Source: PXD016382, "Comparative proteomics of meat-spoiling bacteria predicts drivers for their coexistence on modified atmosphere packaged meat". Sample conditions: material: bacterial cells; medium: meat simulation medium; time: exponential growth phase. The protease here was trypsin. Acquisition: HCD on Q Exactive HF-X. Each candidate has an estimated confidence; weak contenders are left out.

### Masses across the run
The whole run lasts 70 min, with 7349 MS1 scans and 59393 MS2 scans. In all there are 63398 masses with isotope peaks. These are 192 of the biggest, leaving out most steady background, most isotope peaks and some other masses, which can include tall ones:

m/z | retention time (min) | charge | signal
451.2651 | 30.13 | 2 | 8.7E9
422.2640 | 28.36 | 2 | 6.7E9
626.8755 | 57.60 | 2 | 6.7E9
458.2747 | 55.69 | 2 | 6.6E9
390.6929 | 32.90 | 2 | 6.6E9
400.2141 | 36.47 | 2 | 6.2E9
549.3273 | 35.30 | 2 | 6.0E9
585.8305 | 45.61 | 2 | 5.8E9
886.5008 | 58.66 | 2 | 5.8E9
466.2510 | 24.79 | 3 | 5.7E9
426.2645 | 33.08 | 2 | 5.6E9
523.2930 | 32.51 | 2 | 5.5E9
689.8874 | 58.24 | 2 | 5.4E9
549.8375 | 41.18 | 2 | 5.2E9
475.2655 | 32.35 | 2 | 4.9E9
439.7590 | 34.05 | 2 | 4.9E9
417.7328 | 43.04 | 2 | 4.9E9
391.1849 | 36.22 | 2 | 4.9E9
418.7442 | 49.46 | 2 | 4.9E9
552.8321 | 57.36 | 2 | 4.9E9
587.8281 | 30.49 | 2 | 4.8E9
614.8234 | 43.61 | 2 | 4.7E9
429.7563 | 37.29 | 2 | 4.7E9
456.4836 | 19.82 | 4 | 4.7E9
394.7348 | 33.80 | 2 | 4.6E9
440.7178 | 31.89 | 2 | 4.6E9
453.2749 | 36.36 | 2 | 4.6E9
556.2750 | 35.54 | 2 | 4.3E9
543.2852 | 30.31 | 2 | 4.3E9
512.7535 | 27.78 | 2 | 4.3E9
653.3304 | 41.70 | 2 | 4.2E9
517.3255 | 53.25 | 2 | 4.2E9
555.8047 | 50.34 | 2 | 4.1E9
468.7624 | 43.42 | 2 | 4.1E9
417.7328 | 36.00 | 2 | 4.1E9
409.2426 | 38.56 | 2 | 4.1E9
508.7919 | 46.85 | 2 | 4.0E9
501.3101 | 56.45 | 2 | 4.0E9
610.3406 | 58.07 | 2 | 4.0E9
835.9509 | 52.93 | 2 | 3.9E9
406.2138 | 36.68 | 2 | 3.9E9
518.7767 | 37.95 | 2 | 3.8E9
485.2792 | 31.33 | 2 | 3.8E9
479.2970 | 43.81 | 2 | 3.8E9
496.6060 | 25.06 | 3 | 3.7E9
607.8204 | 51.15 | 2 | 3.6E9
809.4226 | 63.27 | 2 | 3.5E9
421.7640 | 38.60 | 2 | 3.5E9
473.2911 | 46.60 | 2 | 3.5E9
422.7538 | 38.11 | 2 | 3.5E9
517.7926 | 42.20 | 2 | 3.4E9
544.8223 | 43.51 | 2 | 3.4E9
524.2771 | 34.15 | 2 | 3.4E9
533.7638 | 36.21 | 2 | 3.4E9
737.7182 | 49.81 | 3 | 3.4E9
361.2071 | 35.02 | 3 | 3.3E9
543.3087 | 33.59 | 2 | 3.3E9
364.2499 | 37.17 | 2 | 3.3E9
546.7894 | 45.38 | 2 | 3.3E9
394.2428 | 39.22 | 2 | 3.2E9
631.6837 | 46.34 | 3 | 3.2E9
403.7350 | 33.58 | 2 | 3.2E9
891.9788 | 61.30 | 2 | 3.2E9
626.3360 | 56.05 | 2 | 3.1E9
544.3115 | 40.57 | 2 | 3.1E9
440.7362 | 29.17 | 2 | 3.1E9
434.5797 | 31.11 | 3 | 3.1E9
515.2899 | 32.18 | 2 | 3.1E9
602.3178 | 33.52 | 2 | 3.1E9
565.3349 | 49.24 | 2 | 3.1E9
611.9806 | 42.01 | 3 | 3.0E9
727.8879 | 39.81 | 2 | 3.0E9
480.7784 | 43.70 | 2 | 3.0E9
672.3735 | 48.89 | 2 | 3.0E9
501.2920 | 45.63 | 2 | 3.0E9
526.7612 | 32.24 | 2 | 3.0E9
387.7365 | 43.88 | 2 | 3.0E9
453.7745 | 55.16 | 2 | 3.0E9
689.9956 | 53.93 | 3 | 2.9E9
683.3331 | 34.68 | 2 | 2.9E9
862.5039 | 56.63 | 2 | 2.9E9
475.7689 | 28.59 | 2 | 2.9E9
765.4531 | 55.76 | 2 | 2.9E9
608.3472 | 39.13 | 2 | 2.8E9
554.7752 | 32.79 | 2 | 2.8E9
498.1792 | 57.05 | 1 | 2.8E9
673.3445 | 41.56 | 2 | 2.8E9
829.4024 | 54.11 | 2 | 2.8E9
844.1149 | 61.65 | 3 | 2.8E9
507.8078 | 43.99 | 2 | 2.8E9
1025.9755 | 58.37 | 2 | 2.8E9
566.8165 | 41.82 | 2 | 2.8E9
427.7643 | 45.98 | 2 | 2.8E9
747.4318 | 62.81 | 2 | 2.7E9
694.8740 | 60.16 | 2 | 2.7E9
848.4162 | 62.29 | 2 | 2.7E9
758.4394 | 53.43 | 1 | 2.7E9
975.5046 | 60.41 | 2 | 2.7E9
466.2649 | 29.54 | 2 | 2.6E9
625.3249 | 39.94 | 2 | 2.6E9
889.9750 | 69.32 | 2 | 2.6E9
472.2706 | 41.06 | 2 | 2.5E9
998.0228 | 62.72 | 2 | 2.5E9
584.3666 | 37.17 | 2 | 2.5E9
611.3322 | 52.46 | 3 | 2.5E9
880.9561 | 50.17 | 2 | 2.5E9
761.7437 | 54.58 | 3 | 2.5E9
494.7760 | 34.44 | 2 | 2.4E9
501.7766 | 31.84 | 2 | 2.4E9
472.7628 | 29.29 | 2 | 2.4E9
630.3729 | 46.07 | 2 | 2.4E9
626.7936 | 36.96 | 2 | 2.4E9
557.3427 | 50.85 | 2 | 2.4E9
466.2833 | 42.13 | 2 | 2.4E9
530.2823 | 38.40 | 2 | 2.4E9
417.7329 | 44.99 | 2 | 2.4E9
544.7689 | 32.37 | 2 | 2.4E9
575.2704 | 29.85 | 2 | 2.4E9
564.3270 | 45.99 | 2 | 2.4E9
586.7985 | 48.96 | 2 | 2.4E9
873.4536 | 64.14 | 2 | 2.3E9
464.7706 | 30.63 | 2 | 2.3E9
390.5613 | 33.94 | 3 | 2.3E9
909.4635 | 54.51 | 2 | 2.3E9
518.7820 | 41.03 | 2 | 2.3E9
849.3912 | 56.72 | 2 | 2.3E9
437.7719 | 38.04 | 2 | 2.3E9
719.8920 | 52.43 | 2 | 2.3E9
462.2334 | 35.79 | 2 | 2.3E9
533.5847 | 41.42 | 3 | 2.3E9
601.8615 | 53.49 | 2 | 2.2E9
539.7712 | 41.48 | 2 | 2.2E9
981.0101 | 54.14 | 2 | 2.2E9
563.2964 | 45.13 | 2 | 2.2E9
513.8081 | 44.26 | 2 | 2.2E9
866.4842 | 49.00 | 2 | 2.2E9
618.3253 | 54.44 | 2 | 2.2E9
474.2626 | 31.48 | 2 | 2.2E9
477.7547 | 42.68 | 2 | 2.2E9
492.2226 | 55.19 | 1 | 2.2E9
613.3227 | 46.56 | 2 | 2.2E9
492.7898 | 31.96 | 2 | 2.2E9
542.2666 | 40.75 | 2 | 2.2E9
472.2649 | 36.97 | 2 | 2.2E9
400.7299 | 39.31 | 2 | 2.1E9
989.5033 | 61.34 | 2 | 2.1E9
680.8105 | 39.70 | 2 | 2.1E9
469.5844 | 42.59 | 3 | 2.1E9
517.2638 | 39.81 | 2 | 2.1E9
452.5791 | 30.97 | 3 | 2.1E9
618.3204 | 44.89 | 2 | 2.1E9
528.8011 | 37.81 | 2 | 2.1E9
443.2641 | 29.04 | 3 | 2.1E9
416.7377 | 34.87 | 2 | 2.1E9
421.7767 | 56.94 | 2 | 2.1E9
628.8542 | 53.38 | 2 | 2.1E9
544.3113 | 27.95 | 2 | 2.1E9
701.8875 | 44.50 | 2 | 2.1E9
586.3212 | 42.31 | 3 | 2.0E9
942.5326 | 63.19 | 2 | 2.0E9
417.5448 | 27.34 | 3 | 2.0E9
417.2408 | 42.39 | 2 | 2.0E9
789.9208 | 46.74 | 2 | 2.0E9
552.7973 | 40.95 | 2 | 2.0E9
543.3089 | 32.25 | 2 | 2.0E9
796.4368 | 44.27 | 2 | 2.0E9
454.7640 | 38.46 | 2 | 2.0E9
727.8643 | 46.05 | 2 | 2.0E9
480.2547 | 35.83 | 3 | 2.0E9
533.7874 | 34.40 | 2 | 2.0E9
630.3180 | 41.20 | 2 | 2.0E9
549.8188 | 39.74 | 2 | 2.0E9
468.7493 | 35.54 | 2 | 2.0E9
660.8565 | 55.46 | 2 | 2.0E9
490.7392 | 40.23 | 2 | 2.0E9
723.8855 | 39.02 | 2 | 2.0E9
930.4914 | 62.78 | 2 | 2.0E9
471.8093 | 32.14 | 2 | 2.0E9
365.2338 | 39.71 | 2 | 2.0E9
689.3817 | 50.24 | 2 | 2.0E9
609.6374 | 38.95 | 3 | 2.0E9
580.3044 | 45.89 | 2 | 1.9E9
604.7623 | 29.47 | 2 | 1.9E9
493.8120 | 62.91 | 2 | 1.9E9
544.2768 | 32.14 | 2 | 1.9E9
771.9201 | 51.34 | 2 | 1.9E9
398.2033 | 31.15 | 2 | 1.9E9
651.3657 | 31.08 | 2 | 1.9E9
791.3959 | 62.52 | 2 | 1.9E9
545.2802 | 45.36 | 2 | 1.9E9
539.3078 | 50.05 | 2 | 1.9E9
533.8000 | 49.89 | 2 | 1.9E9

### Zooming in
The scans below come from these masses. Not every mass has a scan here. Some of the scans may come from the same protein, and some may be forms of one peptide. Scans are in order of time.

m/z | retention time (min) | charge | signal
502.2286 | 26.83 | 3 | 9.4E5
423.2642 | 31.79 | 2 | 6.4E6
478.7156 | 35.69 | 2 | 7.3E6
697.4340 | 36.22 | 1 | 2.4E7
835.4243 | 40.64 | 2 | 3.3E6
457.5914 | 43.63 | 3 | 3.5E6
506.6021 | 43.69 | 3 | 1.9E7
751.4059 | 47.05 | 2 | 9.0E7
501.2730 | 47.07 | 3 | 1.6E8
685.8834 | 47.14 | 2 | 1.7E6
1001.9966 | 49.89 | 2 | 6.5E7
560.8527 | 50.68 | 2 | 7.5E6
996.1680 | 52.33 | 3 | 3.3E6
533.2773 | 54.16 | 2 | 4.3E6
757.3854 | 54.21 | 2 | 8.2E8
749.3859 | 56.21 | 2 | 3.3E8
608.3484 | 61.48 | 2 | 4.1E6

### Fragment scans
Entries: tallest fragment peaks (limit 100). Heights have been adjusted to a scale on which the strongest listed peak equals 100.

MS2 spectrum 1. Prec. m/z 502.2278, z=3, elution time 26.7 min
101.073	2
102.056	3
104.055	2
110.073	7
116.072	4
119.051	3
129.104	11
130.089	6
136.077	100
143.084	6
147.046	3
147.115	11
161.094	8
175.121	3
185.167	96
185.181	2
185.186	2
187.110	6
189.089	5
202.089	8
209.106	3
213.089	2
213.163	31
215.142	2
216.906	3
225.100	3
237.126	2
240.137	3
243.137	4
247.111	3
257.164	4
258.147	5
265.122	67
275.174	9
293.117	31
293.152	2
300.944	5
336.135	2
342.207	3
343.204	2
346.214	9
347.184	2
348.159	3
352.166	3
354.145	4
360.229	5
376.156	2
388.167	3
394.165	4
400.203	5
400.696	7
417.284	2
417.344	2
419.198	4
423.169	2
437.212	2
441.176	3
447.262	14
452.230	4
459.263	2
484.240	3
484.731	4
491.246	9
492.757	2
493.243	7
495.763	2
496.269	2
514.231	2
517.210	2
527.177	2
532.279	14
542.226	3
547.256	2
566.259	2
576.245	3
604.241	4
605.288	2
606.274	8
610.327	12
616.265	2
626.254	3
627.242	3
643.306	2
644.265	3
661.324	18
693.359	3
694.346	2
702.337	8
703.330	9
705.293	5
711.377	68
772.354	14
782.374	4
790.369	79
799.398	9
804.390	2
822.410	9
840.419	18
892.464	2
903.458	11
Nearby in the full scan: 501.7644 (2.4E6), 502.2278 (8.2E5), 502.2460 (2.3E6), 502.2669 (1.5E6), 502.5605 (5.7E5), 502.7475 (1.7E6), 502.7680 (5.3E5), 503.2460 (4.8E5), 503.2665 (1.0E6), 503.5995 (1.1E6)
Marked peaks:
ion	m/z
y1	175.121
y4	491.246
y5	606.274
y6	703.330
y6++	352.166
y7++	400.696
b2	189.089
b5	542.226
b6	705.293
a2	161.094
a5	514.231
imm(Q)	101.073
imm(E)	102.056
imm(M)	104.055
imm(H)	110.073
imm(Y)	136.077
Proposed peptide: TSESHYPPN[Deamidated]GMQR, 0.75
Source protein: Pseudouridine synthase (C122C_1027, A0ABP2B5C5), if the peptide is right

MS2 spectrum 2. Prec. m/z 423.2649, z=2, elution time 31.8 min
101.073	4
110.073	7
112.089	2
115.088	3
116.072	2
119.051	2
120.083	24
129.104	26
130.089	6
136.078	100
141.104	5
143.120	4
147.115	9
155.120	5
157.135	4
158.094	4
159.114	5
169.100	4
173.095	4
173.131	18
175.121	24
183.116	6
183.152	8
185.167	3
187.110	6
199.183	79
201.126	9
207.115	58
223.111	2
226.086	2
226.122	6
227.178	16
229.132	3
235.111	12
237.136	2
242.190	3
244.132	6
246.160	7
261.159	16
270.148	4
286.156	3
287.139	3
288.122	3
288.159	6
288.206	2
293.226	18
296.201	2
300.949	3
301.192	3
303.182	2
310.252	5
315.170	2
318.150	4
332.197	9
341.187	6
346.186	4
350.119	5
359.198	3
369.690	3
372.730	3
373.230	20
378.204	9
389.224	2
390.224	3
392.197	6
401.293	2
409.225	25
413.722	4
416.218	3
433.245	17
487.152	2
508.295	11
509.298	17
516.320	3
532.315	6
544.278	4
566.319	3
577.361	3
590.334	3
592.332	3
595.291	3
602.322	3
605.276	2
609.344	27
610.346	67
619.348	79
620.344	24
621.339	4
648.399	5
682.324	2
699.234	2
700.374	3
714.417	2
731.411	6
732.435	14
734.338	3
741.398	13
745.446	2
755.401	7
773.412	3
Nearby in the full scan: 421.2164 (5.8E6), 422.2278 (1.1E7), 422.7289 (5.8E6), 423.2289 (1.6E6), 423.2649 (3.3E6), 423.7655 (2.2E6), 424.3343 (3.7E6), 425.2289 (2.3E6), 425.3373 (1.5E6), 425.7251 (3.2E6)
Marked peaks:
ion	m/z
y1	147.115
y2	261.159
y3	332.197
y4	433.245
y5	532.315
y6	619.348
y7	732.435
b2	227.178
y1-H2O	129.104
y1-NH3	130.089
y2-NH3	244.132
y3-NH3	315.170
y4-NH3	416.218
y6-NH3	602.322
y7-H2O	714.417
b3-H2O	296.201
a2	199.183
internal SVT-H2O	270.148
internal TAN	287.139
internal SVT	288.159
internal SVTA	359.198
Proposed peptide: IISVTANK, 0.99
Source protein: Lysin (C122C_1917, A0ABM9UYV9)

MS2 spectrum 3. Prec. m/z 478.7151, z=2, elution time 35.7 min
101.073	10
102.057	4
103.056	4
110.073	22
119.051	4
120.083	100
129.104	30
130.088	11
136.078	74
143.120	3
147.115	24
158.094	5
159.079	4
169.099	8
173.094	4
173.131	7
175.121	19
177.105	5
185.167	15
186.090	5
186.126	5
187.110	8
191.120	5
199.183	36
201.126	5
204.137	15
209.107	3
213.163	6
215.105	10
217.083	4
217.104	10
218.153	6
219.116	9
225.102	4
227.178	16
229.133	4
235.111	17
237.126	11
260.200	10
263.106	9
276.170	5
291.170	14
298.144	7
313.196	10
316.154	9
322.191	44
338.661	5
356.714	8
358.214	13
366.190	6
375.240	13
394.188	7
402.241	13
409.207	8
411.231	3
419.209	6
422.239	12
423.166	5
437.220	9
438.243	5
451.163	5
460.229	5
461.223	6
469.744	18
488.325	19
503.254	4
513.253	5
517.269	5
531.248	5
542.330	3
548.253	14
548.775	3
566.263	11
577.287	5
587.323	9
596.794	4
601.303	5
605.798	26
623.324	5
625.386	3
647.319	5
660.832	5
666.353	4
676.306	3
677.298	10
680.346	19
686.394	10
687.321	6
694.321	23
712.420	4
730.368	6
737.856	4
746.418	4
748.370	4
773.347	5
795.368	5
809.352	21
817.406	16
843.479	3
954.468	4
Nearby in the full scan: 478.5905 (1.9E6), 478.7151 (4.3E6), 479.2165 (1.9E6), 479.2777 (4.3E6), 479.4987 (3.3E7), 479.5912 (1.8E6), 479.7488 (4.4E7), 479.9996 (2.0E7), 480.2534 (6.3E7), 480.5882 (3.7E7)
Marked peaks:
ion	m/z
y1	175.121
y2	322.191
y3	437.220
y4	566.263
y5	694.321
y6	809.352
b2	263.106
y1-NH3	158.094
y3-H2O	419.209
y4-H2O	548.253
y5-H2O	676.306
y5-NH3	677.298
y5-H2O++	338.661
a2	235.111
imm(Q)	101.073
imm(E)	102.057
imm(F)	120.083
Proposed peptide: FDQEDFR, 0.99
Source protein: Pseudouridine synthase (C122C_1027, A0ABP2B5C5)
Likely also present: IIVDTYGGAAHHGGGAFSGK/4 at m/z 479.50, with y1 147.115, y2 204.137, b2 227.178, y3 291.170, y4 438.243, y7 623.324, y8 680.346, y9 817.406, y10 954.468

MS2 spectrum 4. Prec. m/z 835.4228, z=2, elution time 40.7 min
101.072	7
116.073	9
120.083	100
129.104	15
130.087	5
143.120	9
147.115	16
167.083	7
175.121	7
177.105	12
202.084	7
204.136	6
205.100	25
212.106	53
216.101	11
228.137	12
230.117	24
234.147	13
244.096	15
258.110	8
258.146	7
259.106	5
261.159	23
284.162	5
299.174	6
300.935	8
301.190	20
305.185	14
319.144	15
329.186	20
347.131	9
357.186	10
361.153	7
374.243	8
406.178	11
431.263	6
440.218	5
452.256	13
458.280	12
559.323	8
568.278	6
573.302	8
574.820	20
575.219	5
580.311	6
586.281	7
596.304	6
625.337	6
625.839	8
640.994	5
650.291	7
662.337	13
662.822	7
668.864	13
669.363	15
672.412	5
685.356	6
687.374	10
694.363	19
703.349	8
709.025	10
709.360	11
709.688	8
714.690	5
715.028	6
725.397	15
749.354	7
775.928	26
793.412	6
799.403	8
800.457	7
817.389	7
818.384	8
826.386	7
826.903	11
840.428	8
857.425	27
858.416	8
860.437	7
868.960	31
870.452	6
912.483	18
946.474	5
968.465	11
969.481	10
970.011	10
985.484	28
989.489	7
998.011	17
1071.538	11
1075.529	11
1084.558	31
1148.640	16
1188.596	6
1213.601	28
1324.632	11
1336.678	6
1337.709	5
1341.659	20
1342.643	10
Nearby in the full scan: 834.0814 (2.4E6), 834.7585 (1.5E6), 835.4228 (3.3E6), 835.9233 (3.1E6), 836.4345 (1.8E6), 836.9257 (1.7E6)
Marked peaks:
ion	m/z
y1	147.115
y2	234.147
y3	305.185
y4	452.256
y5	580.311
y6	694.363
y7	857.425
y8	985.484
y9	1084.558
y10	1213.601
y11	1341.659
b3	230.117
b4	329.186
b7	685.356
y1-H2O	129.104
y1-NH3	130.087
y8-NH3	968.465
y11-NH3	1324.632
y11-NH3++	662.822
b3-H2O	212.106
b5-NH3	440.218
b6-H2O	568.278
a4	301.190
precursor-NH3++	826.903
internal AVQ	299.174
internal QYN	406.178
imm(Q)	101.072
imm(F)	120.083
Proposed peptide: GTAVQEVQYNQFASK, 0.99
Source protein: Lysin (C122C_1917, A0ABM9UYV9)

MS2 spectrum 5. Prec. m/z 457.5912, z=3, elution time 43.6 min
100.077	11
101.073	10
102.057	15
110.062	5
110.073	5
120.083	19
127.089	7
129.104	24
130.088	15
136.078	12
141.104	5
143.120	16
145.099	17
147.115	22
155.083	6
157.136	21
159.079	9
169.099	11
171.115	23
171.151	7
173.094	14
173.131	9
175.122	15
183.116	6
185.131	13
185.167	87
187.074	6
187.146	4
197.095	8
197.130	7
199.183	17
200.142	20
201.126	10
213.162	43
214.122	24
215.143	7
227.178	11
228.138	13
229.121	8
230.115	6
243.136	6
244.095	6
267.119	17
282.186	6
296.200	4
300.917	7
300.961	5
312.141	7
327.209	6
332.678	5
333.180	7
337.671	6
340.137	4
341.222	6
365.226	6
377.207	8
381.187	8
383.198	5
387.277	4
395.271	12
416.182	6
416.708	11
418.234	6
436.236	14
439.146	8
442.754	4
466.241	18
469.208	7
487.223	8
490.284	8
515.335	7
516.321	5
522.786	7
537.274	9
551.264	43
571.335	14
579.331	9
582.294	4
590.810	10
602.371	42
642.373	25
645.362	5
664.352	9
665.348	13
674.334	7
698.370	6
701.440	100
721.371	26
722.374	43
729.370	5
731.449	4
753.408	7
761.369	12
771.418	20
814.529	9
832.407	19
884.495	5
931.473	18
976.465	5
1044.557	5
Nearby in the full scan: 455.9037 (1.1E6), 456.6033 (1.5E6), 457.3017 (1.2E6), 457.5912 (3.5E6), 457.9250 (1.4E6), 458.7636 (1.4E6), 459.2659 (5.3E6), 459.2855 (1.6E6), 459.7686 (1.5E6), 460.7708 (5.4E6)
Marked peaks:
ion	m/z
y1	147.115
y3	365.226
y3++	183.116
y5	537.274
y6	674.334
y6++	337.671
y7	761.369
y7++	381.187
y8	832.407
y8++	416.708
y9	931.473
y9++	466.241
y10	1044.557
y10++	522.786
y11++	579.331
b2	214.122
b3	327.209
y1-H2O	129.104
y1-NH3	130.088
y2-H2O	200.142
y2-NH3	201.126
b2-NH3	197.095
imm(H)	110.073
imm(F)	120.083
Proposed peptide: VNLIVASHGDFAK, 0.99
Source protein: PTS system mannose-specific EIIAB component (C122C_1463, A0ABP2B7J4)

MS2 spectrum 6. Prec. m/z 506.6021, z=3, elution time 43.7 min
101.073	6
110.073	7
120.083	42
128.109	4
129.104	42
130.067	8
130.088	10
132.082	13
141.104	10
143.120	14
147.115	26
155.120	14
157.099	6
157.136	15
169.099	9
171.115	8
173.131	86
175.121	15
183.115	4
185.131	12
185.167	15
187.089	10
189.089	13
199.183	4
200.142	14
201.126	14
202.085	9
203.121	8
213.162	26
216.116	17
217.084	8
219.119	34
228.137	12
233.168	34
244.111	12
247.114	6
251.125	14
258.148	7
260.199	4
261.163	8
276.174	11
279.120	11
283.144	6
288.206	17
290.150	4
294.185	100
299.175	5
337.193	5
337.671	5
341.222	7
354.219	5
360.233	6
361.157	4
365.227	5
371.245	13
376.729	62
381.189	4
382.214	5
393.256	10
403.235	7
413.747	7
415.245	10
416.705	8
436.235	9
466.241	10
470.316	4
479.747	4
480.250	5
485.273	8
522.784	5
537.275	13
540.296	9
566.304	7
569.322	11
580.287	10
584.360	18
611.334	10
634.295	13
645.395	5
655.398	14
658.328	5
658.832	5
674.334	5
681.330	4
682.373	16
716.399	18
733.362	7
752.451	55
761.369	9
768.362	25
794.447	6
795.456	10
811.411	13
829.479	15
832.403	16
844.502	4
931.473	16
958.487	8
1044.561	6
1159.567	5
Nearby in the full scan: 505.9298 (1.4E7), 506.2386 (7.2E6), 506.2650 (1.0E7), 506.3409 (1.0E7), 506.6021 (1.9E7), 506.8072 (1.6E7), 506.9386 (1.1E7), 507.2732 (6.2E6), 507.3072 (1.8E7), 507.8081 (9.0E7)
Compared with scan 5, this peptide measures about 147.03 Da heavier. Shared peaks include scan 5's y7, y7++, y8, y8++, y9, y9++, y10 and y10++. Moved by the same mass: scan 5's b2 to 361.157 (b3 here).
Marked peaks:
ion	m/z
y1	147.115
y3	365.227
y3++	183.115
y4	480.250
y5	537.275
y6	674.334
y6++	337.671
y7	761.369
y7++	381.189
y8	832.403
y8++	416.705
y9	931.473
y9++	466.241
y10	1044.561
y10++	522.784
b2	247.114
b3	361.157
y1-H2O	129.104
y1-NH3	130.088
y2-H2O	200.142
y2-NH3	201.126
b5-H2O	569.322
a2	219.119
precursor-CH4SO+++	485.273
imm(H)	110.073
imm(F)	120.083
Proposed peptide: M[Oxidation]VNLIVASHGDFAK, 0.99
Source protein: PTS system mannose-specific EIIAB component (C122C_1463, A0ABP2B7J4)
Likely also present: SIGVSNFEAAHLDR/3 at m/z 505.93, with y1 175.121, b3 258.148, y2 290.150, y3 403.235, y4 540.296, y5 611.334, y6 682.373, y7 811.411, y8 958.487, y10 1159.567

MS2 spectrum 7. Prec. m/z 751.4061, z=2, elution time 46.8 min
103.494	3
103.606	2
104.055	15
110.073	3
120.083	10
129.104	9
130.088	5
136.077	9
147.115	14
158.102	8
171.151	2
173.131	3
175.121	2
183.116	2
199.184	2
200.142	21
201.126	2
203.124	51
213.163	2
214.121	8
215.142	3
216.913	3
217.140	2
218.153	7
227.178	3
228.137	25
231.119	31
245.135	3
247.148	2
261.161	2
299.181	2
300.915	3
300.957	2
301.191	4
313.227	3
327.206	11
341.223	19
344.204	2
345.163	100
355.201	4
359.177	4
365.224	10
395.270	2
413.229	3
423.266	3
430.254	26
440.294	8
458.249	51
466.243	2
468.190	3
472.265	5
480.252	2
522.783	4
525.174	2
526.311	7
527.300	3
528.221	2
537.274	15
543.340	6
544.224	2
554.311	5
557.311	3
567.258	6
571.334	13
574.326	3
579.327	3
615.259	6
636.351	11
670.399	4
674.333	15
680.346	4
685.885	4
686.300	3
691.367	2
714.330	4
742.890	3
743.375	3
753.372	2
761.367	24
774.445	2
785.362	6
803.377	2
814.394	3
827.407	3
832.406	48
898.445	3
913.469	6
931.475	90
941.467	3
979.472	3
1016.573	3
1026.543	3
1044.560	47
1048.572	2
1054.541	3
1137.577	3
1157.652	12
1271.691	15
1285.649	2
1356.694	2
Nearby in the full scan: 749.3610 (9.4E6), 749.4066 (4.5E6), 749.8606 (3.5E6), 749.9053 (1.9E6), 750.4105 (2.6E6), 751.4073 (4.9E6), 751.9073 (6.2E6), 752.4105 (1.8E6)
Compared with scan 6, the neutral mass is about 15.99 Da lighter. Shared peaks include scan 6's y5, y6, y7, y8, y9, y9++, y10 and y10++. Moved by the same mass: that scan's b2 to 231.119, b3 to 345.163.
Marked peaks:
ion	m/z
y1	147.115
y2	218.153
y3	365.224
y4	480.252
y5	537.274
y6	674.333
y7	761.367
y8	832.406
y9	931.475
y9++	466.243
y10	1044.560
y10++	522.783
y11	1157.652
y11++	579.327
y12	1271.691
y12++	636.351
y13++	685.885
b2	231.119
b3	345.163
b4	458.249
b5	571.334
b6	670.399
b11	1137.577
y1-H2O	129.104
y1-NH3	130.088
y2-H2O	200.142
y2-NH3	201.126
y8-H2O	814.394
y9-H2O	913.469
y10-H2O	1026.543
b5-NH3	554.311
a2	203.124
a4	430.254
a5	543.340
precursor-NH3++	742.890
internal LI-CO	199.184
internal IV	213.163
internal VN	214.121
internal LI	227.178
internal NL	228.137
internal VNL	327.206
internal NLI	341.223
internal VNLI	440.294
imm(M)	104.055
imm(H)	110.073
imm(F)	120.083
Proposed peptide: MVNLIVASHGDFAK, 0.99
Source protein: PTS system mannose-specific EIIAB component (C122C_1463, A0ABP2B7J4)

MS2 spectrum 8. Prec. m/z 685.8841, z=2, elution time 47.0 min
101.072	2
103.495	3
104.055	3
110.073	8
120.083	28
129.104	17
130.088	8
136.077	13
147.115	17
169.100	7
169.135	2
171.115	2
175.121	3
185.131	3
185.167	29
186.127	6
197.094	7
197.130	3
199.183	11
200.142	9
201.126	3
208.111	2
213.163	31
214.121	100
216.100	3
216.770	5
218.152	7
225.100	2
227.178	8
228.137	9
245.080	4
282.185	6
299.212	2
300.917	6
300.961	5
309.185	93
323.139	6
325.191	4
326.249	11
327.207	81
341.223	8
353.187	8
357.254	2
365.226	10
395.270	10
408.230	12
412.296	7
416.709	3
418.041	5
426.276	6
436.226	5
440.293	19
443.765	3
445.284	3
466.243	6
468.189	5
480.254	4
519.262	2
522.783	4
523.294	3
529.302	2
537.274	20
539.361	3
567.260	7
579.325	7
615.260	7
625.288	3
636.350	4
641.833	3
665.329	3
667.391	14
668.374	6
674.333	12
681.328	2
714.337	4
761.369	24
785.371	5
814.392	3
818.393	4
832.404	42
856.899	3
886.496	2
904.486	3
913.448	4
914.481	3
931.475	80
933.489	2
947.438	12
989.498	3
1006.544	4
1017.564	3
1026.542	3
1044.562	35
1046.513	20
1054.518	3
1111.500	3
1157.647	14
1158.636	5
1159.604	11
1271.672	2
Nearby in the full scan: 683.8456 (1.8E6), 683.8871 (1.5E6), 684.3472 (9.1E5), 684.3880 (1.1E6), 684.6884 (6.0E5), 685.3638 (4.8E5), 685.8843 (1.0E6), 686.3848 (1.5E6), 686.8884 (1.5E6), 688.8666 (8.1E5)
The same neutral mass as scan 5, at another charge, but 3 min later. The peaks in common include that scan's y7, y8, y8++, y9, y9++, y10, y10++ and y11++.
Marked peaks:
ion	m/z
y1	147.115
y2	218.152
y3	365.226
y4	480.254
y5	537.274
y6	674.333
y7	761.369
y8	832.404
y8++	416.709
y9	931.475
y9++	466.243
y10	1044.562
y10++	522.783
y11	1157.647
y11++	579.325
y12++	636.350
b2	214.121
b3	327.207
b4	440.293
b5	539.361
b10	1006.544
y1-H2O	129.104
y1-NH3	130.088
y2-H2O	200.142
y2-NH3	201.126
y5-H2O	519.262
y8-H2O	814.392
y10-H2O	1026.542
b2-NH3	197.094
a2	186.127
a3	299.212
a4	412.296
internal VA	171.115
internal IV-CO	185.167
internal LI-CO	199.183
internal IV	213.163
internal SH	225.100
internal LI	227.178
internal NL	228.137
internal LIV	326.249
internal NLI	341.223
imm(H)	110.073
imm(F)	120.083
Proposed peptide: VNLIVASHGDFAK, 0.99
Source protein: PTS system mannose-specific EIIAB component (C122C_1463, A0ABP2B7J4)

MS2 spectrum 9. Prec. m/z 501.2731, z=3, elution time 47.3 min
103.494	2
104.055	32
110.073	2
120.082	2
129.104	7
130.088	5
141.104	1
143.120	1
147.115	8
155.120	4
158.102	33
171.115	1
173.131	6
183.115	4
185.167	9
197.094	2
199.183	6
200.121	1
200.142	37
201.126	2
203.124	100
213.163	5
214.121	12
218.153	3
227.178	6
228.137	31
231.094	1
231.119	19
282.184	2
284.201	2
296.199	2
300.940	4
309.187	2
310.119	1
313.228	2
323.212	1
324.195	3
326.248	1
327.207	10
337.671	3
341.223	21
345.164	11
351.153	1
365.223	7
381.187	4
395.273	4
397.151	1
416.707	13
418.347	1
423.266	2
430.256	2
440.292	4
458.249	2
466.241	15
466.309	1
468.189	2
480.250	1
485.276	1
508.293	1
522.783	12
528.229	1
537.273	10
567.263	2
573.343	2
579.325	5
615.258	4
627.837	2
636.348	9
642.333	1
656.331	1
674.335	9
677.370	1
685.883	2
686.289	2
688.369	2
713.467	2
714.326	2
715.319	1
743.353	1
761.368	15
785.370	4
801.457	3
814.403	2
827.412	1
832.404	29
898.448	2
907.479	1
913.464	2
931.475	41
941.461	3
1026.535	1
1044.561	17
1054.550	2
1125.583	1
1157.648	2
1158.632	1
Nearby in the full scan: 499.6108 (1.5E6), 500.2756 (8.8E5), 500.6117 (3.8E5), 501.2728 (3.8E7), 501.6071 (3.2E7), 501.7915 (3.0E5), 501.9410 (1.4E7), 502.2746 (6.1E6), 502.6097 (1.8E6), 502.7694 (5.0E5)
The same neutral mass as scan 7, at another charge and at about the same time. Shared peaks include that scan's y9, y9++, y10, y10++, y11, y11++, y12++ and y13++.
Marked peaks:
ion	m/z
y1	147.115
y2	218.153
y3	365.223
y3++	183.115
y4	480.250
y5	537.273
y6	674.335
y6++	337.671
y7	761.368
y7++	381.187
y8	832.404
y8++	416.707
y9	931.475
y9++	466.241
y10	1044.561
y10++	522.783
y11	1157.648
y11++	579.325
y12++	636.348
y13++	685.883
b2	231.119
b3	345.164
b4	458.249
y1-H2O	129.104
y1-NH3	130.088
y2-H2O	200.142
y2-NH3	201.126
y7-H2O	743.353
y9-H2O	913.464
y12-NH3++	627.837
y13-NH3++	677.370
a2	203.124
a4	430.256
internal VA-CO	143.120
internal VA	171.115
internal IV-CO	185.167
internal LI-CO	199.183
internal IV	213.163
internal VN	214.121
internal LI	227.178
internal NL	228.137
internal IVA	284.201
internal HGD	310.119
internal LIV	326.248
internal VNL	327.207
internal NLI	341.223
internal SHGD	397.151
internal VNLI	440.292
imm(M)	104.055
imm(H)	110.073
imm(F)	120.082
Proposed peptide: MVNLIVASHGDFAK, 0.99
Source protein: PTS system mannose-specific EIIAB component (C122C_1463, A0ABP2B7J4)

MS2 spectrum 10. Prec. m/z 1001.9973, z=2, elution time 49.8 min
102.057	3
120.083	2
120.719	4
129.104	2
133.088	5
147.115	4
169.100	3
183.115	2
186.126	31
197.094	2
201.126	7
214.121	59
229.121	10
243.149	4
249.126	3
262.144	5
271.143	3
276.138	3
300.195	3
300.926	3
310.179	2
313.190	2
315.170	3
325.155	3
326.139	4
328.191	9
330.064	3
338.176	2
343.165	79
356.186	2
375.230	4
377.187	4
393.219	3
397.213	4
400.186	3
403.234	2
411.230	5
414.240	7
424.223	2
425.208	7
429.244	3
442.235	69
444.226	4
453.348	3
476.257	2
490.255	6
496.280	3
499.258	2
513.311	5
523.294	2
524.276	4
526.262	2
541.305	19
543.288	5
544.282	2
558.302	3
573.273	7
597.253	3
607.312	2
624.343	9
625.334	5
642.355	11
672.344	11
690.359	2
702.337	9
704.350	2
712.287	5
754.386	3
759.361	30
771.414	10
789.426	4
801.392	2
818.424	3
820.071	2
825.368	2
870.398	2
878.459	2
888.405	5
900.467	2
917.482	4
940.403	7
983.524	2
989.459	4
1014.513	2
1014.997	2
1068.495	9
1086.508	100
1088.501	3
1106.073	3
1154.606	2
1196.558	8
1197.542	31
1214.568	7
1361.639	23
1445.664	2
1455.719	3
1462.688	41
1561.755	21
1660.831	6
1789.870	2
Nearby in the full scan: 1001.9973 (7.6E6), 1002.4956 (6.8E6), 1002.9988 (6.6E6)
Marked peaks:
ion	m/z
y1	147.115
y2	262.144
y3	375.230
y4	490.255
y6	702.337
y7	759.361
y8	888.405
y9	989.459
y10	1086.508
y11	1214.568
y12	1361.639
y13	1462.688
y14	1561.755
y15	1660.831
y16	1789.870
b2	214.121
b3	343.165
b4	442.235
b5	541.305
b6	642.355
b7	789.426
b8	917.482
y1-H2O	129.104
y8-H2O	870.398
y10-H2O	1068.495
y11-H2O	1196.558
y11-NH3	1197.542
y13-NH3	1445.664
b2-NH3	197.094
b3-H2O	325.155
b3-NH3	326.139
b4-H2O	424.223
b4-NH3	425.208
b5-H2O	523.294
b5-NH3	524.276
b6-H2O	624.343
b7-H2O	771.414
a2	186.126
a3	315.170
a4	414.240
a5	513.311
internal VT-H2O	183.115
internal VT	201.126
internal VE	229.121
internal TF	249.126
internal FQ	276.138
internal VVT	300.195
internal VEV-H2O	310.179
internal VEV	328.191
internal TFQ	377.187
internal VTFQ	476.257
imm(E)	102.057
imm(F)	120.083
Proposed peptide: NVEVVTFQPTEGPDDLDK, 0.99
Source protein: PTS system mannose-specific EIIAB component (C122C_1463, A0ABP2B7J4)

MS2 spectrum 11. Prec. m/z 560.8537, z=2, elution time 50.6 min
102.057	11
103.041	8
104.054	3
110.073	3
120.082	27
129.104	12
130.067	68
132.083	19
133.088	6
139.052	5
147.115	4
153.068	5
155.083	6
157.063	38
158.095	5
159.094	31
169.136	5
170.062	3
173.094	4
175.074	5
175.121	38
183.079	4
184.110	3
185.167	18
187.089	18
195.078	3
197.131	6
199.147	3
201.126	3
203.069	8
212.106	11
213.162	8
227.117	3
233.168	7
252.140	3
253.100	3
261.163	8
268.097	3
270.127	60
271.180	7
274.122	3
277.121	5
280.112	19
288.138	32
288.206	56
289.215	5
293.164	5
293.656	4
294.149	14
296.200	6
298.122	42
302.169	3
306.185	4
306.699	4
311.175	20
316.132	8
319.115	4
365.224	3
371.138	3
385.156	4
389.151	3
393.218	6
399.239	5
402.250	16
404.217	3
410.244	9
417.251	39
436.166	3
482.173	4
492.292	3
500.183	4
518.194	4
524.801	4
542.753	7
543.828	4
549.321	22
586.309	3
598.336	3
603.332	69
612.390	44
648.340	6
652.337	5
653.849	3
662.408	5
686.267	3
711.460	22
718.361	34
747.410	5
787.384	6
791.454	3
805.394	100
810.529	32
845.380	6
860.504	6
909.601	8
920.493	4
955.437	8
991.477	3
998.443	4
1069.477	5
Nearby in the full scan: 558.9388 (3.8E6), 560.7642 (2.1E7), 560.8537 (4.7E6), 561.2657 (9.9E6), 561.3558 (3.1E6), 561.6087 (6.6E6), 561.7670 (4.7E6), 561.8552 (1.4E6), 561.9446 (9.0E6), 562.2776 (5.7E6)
Marked peaks:
ion	m/z
y1	175.121
y3	402.250
y5	612.390
y5++	306.699
y6	711.460
y7	810.529
y8	909.601
b2	212.106
b3	311.175
b4	410.244
y1-NH3	158.095
b2-NH3	195.078
b3-H2O	293.164
b3-NH3	294.149
b4-NH3	393.218
b5-NH3	492.292
a2	184.110
Proposed peptide: NPVVVPILNR, 0.90 / NPVVVPINLR, 0.05
Two adjacent residues could be the other way round.
Source protein: Pseudouridine synthase (C122C_1027, A0ABP2B5C5)
Likely also present: EWSDWELR/2 at m/z 560.76, with y2 288.206, b2 316.132, y3 417.251, b4 518.194, y4 603.332, y5 718.361, y6 805.394, y7 991.477

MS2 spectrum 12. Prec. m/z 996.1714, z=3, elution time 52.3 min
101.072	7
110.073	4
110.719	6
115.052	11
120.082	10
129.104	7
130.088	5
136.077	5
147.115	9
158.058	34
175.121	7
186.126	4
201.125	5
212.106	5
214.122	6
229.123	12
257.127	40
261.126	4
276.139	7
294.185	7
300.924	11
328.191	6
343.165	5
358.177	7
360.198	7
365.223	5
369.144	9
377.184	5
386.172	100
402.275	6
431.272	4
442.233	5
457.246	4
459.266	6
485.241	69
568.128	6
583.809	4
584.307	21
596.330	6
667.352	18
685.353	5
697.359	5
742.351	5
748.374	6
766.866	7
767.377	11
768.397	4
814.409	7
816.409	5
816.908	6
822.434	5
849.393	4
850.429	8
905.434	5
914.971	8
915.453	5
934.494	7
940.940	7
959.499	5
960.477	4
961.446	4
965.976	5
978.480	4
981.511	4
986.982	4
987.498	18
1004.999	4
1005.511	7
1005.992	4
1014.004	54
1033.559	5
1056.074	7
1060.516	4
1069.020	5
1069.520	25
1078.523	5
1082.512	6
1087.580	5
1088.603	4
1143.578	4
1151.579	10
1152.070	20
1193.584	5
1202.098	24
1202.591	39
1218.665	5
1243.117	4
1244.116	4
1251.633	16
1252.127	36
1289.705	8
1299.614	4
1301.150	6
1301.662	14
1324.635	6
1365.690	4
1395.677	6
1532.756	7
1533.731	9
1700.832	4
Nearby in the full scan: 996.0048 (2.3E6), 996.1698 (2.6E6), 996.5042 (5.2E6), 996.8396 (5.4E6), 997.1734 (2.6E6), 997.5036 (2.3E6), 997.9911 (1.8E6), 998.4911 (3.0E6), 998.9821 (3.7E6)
Marked peaks:
ion	m/z
y1	147.115
y4	402.275
y7	822.434
y8	959.499
y9	1087.580
y15++	850.429
y18++	1014.004
y20++	1151.579
y21++	1202.098
y22++	1251.633
y23++	1301.150
y24++	1365.690
b1	158.058
b2	257.127
b3	386.172
b4	485.241
b5	584.307
b6	685.353
b8	960.477
y1-H2O	129.104
y1-NH3	130.088
y2-NH3	201.125
y18-H2O++	1004.999
y19-H2O++	1069.020
y19-NH3++	1069.520
y21-NH3++	1193.584
y22-NH3++	1243.117
b3-NH3	369.144
b6-H2O	667.352
b7-H2O	814.409
b18-NH3++	1005.992
a3	358.177
a4	457.246
internal VE	229.123
internal FQ	276.139
internal VEV	328.191
internal TFQ	377.184
internal QEAL	442.233
imm(Q)	101.072
imm(H)	110.073
imm(F)	120.082
imm(Y)	136.077
y21++ M+1	1202.591
y22++ M+1	1252.127
y23++ M+1	1301.662
Proposed peptide: [Carbamyl]-NVEVVTFQPTEGPDDLDKHYQEALAK, 0.90
Source protein: PTS system mannose-specific EIIAB component (C122C_1463, A0ABP2B7J4)

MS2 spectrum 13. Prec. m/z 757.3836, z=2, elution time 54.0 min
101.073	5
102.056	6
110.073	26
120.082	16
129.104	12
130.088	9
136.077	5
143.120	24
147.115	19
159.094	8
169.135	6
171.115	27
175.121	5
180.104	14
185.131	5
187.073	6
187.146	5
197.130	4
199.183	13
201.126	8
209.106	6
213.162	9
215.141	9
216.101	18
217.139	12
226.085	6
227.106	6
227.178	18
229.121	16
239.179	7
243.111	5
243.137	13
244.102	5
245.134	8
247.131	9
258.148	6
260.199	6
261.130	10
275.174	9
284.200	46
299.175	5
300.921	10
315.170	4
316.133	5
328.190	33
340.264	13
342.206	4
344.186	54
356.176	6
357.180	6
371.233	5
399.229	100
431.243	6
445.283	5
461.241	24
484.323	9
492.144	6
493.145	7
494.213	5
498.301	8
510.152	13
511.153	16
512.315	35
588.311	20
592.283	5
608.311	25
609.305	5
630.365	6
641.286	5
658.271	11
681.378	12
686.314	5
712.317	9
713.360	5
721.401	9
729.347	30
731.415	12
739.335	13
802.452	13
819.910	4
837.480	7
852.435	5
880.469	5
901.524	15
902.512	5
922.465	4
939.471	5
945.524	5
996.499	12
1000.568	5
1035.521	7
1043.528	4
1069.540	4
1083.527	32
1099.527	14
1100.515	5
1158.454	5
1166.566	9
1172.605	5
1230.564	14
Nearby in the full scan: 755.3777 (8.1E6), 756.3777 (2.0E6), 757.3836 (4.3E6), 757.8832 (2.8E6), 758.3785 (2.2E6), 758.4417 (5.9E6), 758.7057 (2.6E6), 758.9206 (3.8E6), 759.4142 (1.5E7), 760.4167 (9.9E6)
Marked peaks:
ion	m/z
y1	147.115
y2	275.174
y4	461.241
y5	608.311
y6	721.401
y7	852.435
y8	939.471
y9	996.499
y10	1083.527
y11	1230.564
b2	171.115
b3	284.200
y1-H2O	129.104
y1-NH3	130.088
y2-NH3	258.148
y11-CH4SO	1166.566
b10-H2O	1035.521
a2	143.120
imm(Q)	101.073
imm(E)	102.056
imm(F)	120.082
Proposed peptide: GILM[Oxidation]SGSMIFGEQK, 0.99
Source protein: PTS system mannose-specific EIIAB component (C122C_1463, A0ABP2B7J4)

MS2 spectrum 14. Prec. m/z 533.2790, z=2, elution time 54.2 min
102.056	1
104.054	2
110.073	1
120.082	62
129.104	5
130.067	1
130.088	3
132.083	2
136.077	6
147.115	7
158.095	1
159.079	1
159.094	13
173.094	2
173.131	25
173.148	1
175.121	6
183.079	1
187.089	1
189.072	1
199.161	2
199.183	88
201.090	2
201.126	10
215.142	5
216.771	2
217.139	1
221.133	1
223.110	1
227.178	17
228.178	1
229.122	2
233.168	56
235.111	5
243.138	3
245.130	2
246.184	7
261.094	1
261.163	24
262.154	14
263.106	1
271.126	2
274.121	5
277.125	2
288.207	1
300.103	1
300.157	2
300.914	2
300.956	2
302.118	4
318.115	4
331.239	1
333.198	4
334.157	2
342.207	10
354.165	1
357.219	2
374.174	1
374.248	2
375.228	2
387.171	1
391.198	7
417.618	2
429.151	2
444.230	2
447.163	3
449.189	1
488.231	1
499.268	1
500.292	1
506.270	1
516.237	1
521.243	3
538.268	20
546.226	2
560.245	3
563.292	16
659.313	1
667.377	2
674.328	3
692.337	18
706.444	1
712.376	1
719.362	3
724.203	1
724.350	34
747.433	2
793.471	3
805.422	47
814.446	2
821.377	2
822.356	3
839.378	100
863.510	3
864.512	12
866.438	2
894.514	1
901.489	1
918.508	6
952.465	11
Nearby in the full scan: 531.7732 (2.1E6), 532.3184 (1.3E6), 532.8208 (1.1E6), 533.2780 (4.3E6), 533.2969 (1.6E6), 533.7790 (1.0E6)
Marked peaks:
ion	m/z
y1	175.121
y2	262.154
y3	391.198
y4	538.268
y5	724.350
y6	839.378
y7	952.465
b2	227.178
b3	342.207
y1-NH3	158.095
y2-NH3	245.130
y3-NH3	374.174
y4-NH3	521.243
y5-NH3++	354.165
y6-NH3	822.356
a2	199.183
internal ID-CO	201.126
internal ID	229.122
internal DW-CO	274.121
internal DW	302.118
internal WF	334.157
internal DWF	449.189
imm(E)	102.056
imm(F)	120.082
imm(W)	159.094
Proposed peptide: LIDWFESR, 0.99
Source protein: Lysin (C122C_1917, A0ABM9UYV9) (or a close relative)
Likely also present: FLLEGMEVK/2 at m/z 533.29, with y1 147.115, y2 246.184, b2 261.163, b3 374.248, y3 375.228, y4 506.270, y5 563.292, y6 692.337, y7 805.422, y8 918.508

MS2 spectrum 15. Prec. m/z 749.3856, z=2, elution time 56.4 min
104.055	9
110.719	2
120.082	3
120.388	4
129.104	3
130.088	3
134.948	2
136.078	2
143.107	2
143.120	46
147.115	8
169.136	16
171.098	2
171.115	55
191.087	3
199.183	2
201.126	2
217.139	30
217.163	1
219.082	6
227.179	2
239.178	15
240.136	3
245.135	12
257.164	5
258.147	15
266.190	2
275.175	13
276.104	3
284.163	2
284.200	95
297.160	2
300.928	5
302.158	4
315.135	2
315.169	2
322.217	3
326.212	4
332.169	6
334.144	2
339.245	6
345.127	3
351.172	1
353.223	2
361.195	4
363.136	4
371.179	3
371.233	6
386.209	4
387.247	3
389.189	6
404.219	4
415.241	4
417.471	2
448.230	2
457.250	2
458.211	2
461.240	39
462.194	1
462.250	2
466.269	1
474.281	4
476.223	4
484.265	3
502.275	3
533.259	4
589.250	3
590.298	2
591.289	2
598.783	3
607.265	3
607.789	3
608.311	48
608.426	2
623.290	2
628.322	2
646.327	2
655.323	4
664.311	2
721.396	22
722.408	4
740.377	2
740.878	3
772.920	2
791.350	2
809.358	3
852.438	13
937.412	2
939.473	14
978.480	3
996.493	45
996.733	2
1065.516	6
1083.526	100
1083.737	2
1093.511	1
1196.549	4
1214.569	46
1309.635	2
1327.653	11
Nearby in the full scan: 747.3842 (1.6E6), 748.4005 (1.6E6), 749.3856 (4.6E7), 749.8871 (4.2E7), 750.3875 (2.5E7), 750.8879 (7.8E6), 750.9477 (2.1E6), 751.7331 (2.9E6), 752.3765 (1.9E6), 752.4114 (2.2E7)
Compared with scan 13, this peptide measures about 16.00 Da lighter. Recurring here: scan 13's y2, y4, y5, y6, y7, y8, y9 and y10. Shifted by that mass: that scan's y11 to 1214.569.
Marked peaks:
ion	m/z
y1	147.115
y2	275.175
y3	404.219
y4	461.240
y5	608.311
y6	721.396
y7	852.438
y8	939.473
y9	996.493
y10	1083.526
y11	1214.569
y11++	607.789
y12	1327.653
b2	171.115
b3	284.200
b4	415.241
b5	502.275
b7	646.327
y1-H2O	129.104
y1-NH3	130.088
y2-H2O	257.164
y2-NH3	258.147
y3-H2O	386.209
y5-H2O	590.298
y5-NH3	591.289
y9-H2O	978.480
y10-H2O	1065.516
y10-H2O++	533.259
y11-H2O	1196.549
y11-H2O++	598.783
y12-H2O	1309.635
y12-H2O++	655.323
b3-H2O	266.190
b5-H2O	484.265
b7-H2O	628.322
a2	143.120
a4	387.247
a5	474.281
precursor-H2O++	740.377
precursor-NH3++	740.878
internal MS-CO	191.087
internal IL-CO	199.183
internal LM-CO	217.139
internal MS	219.082
internal IL	227.179
internal LM	245.135
internal MSG	276.104
internal GEQ	315.135
internal LMS	332.169
internal FGE	334.144
internal MSGS	363.136
internal LMSG	389.189
imm(M)	104.055
imm(F)	120.082
Proposed peptide: GILMSGSMIFGEQK, 0.99
Source protein: PTS system mannose-specific EIIAB component (C122C_1463, A0ABP2B7J4)

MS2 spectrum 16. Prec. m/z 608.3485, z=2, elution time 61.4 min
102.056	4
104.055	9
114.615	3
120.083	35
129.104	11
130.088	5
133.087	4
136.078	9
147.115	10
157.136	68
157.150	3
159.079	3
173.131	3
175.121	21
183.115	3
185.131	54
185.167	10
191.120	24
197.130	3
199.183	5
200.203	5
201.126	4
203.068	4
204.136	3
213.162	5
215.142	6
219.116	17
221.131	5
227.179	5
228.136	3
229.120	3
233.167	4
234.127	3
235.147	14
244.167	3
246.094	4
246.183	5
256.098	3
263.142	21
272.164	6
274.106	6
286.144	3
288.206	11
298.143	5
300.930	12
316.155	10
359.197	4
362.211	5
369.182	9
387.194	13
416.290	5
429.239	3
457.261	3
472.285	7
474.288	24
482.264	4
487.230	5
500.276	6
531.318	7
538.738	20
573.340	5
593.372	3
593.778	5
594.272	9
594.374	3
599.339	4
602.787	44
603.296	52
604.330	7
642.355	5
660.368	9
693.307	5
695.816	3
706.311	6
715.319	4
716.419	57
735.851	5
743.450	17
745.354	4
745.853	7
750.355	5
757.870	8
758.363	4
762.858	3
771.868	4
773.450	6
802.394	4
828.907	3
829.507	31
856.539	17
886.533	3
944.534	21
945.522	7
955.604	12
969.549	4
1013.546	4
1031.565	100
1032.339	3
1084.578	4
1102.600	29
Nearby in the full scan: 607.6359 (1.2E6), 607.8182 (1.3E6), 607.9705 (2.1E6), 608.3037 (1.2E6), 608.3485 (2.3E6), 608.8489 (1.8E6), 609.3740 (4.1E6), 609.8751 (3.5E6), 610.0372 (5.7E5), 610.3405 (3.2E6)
Marked peaks:
ion	m/z
y1	147.115
y4	474.288
y6	716.419
y10	1102.600
b2	229.120
b3	316.155
b4	429.239
b5	500.276
y1-H2O	129.104
y1-NH3	130.088
y4-NH3	457.261
y9-H2O	969.549
y10-H2O	1084.578
b3-H2O	298.143
b5-H2O	482.264
a2	201.126
precursor-H2O++	599.339
imm(E)	102.056
Proposed peptide: LDSLAIELVDK, 0.90
Source protein: GyrI-like small molecule binding domain-containing protein (CKN69_07550, A0A7Z8CZ32, Carnobacterium divergens)

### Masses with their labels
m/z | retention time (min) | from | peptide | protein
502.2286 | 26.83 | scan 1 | TSESHYPPN[Deamidated]GMQR (uncertain) | Pseudouridine synthase (A0ABP2B5C5), if the peptide is right
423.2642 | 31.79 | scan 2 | IISVTANK | Lysin (A0ABM9UYV9)
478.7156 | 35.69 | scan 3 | FDQEDFR | Pseudouridine synthase (A0ABP2B5C5)
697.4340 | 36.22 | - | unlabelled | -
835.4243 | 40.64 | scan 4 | GTAVQEVQYNQFASK | Lysin (A0ABM9UYV9)
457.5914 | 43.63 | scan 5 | VNLIVASHGDFAK | PTS system mannose-specific EIIAB component (A0ABP2B7J4)
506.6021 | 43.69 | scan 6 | M[Oxidation]VNLIVASHGDFAK | PTS system mannose-specific EIIAB component (A0ABP2B7J4)
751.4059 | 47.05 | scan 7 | MVNLIVASHGDFAK | PTS system mannose-specific EIIAB component (A0ABP2B7J4)
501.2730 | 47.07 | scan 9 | MVNLIVASHGDFAK | PTS system mannose-specific EIIAB component (A0ABP2B7J4)
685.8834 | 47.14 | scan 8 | VNLIVASHGDFAK | PTS system mannose-specific EIIAB component (A0ABP2B7J4)
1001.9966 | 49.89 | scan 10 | NVEVVTFQPTEGPDDLDK | PTS system mannose-specific EIIAB component (A0ABP2B7J4)
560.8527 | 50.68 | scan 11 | NPVVVPILNR | Pseudouridine synthase (A0ABP2B5C5)
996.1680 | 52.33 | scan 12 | [Carbamyl]-NVEVVTFQPTEGPDDLDKHYQEALAK | PTS system mannose-specific EIIAB component (A0ABP2B7J4)
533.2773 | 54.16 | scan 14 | LIDWFESR | Lysin (A0ABM9UYV9) (or a close relative)
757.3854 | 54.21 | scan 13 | GILM[Oxidation]SGSMIFGEQK | PTS system mannose-specific EIIAB component (A0ABP2B7J4)
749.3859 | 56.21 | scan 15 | GILMSGSMIFGEQK | PTS system mannose-specific EIIAB component (A0ABP2B7J4)
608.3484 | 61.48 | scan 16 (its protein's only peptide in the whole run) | LDSLAIELVDK | GyrI-like small molecule binding domain-containing protein (A0A7Z8CZ32) (rests on one peptide)

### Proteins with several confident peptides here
- Scans 2, 4 and 14: 3 peptides of Lysin (C122C_1917, A0ABM9UYV9). These scans cover residues 651-658, 696-703 and 816-830 of its 843 residues. 1 of the peptides could also come from a close relative.
- Scans 3 and 11: 2 peptides of Pseudouridine synthase (C122C_1027, A0ABP2B5C5). These scans cover residues 66-72 and 158-167 of its 306 residues. Scan 1 may belong here too.
- Scans 5, 6, 7, 8, 9, 10, 12, 13 and 15: 5 peptides of PTS system mannose-specific EIIAB component (C122C_1463, A0ABP2B7J4). These scans cover residues 1-54 of its 316 residues.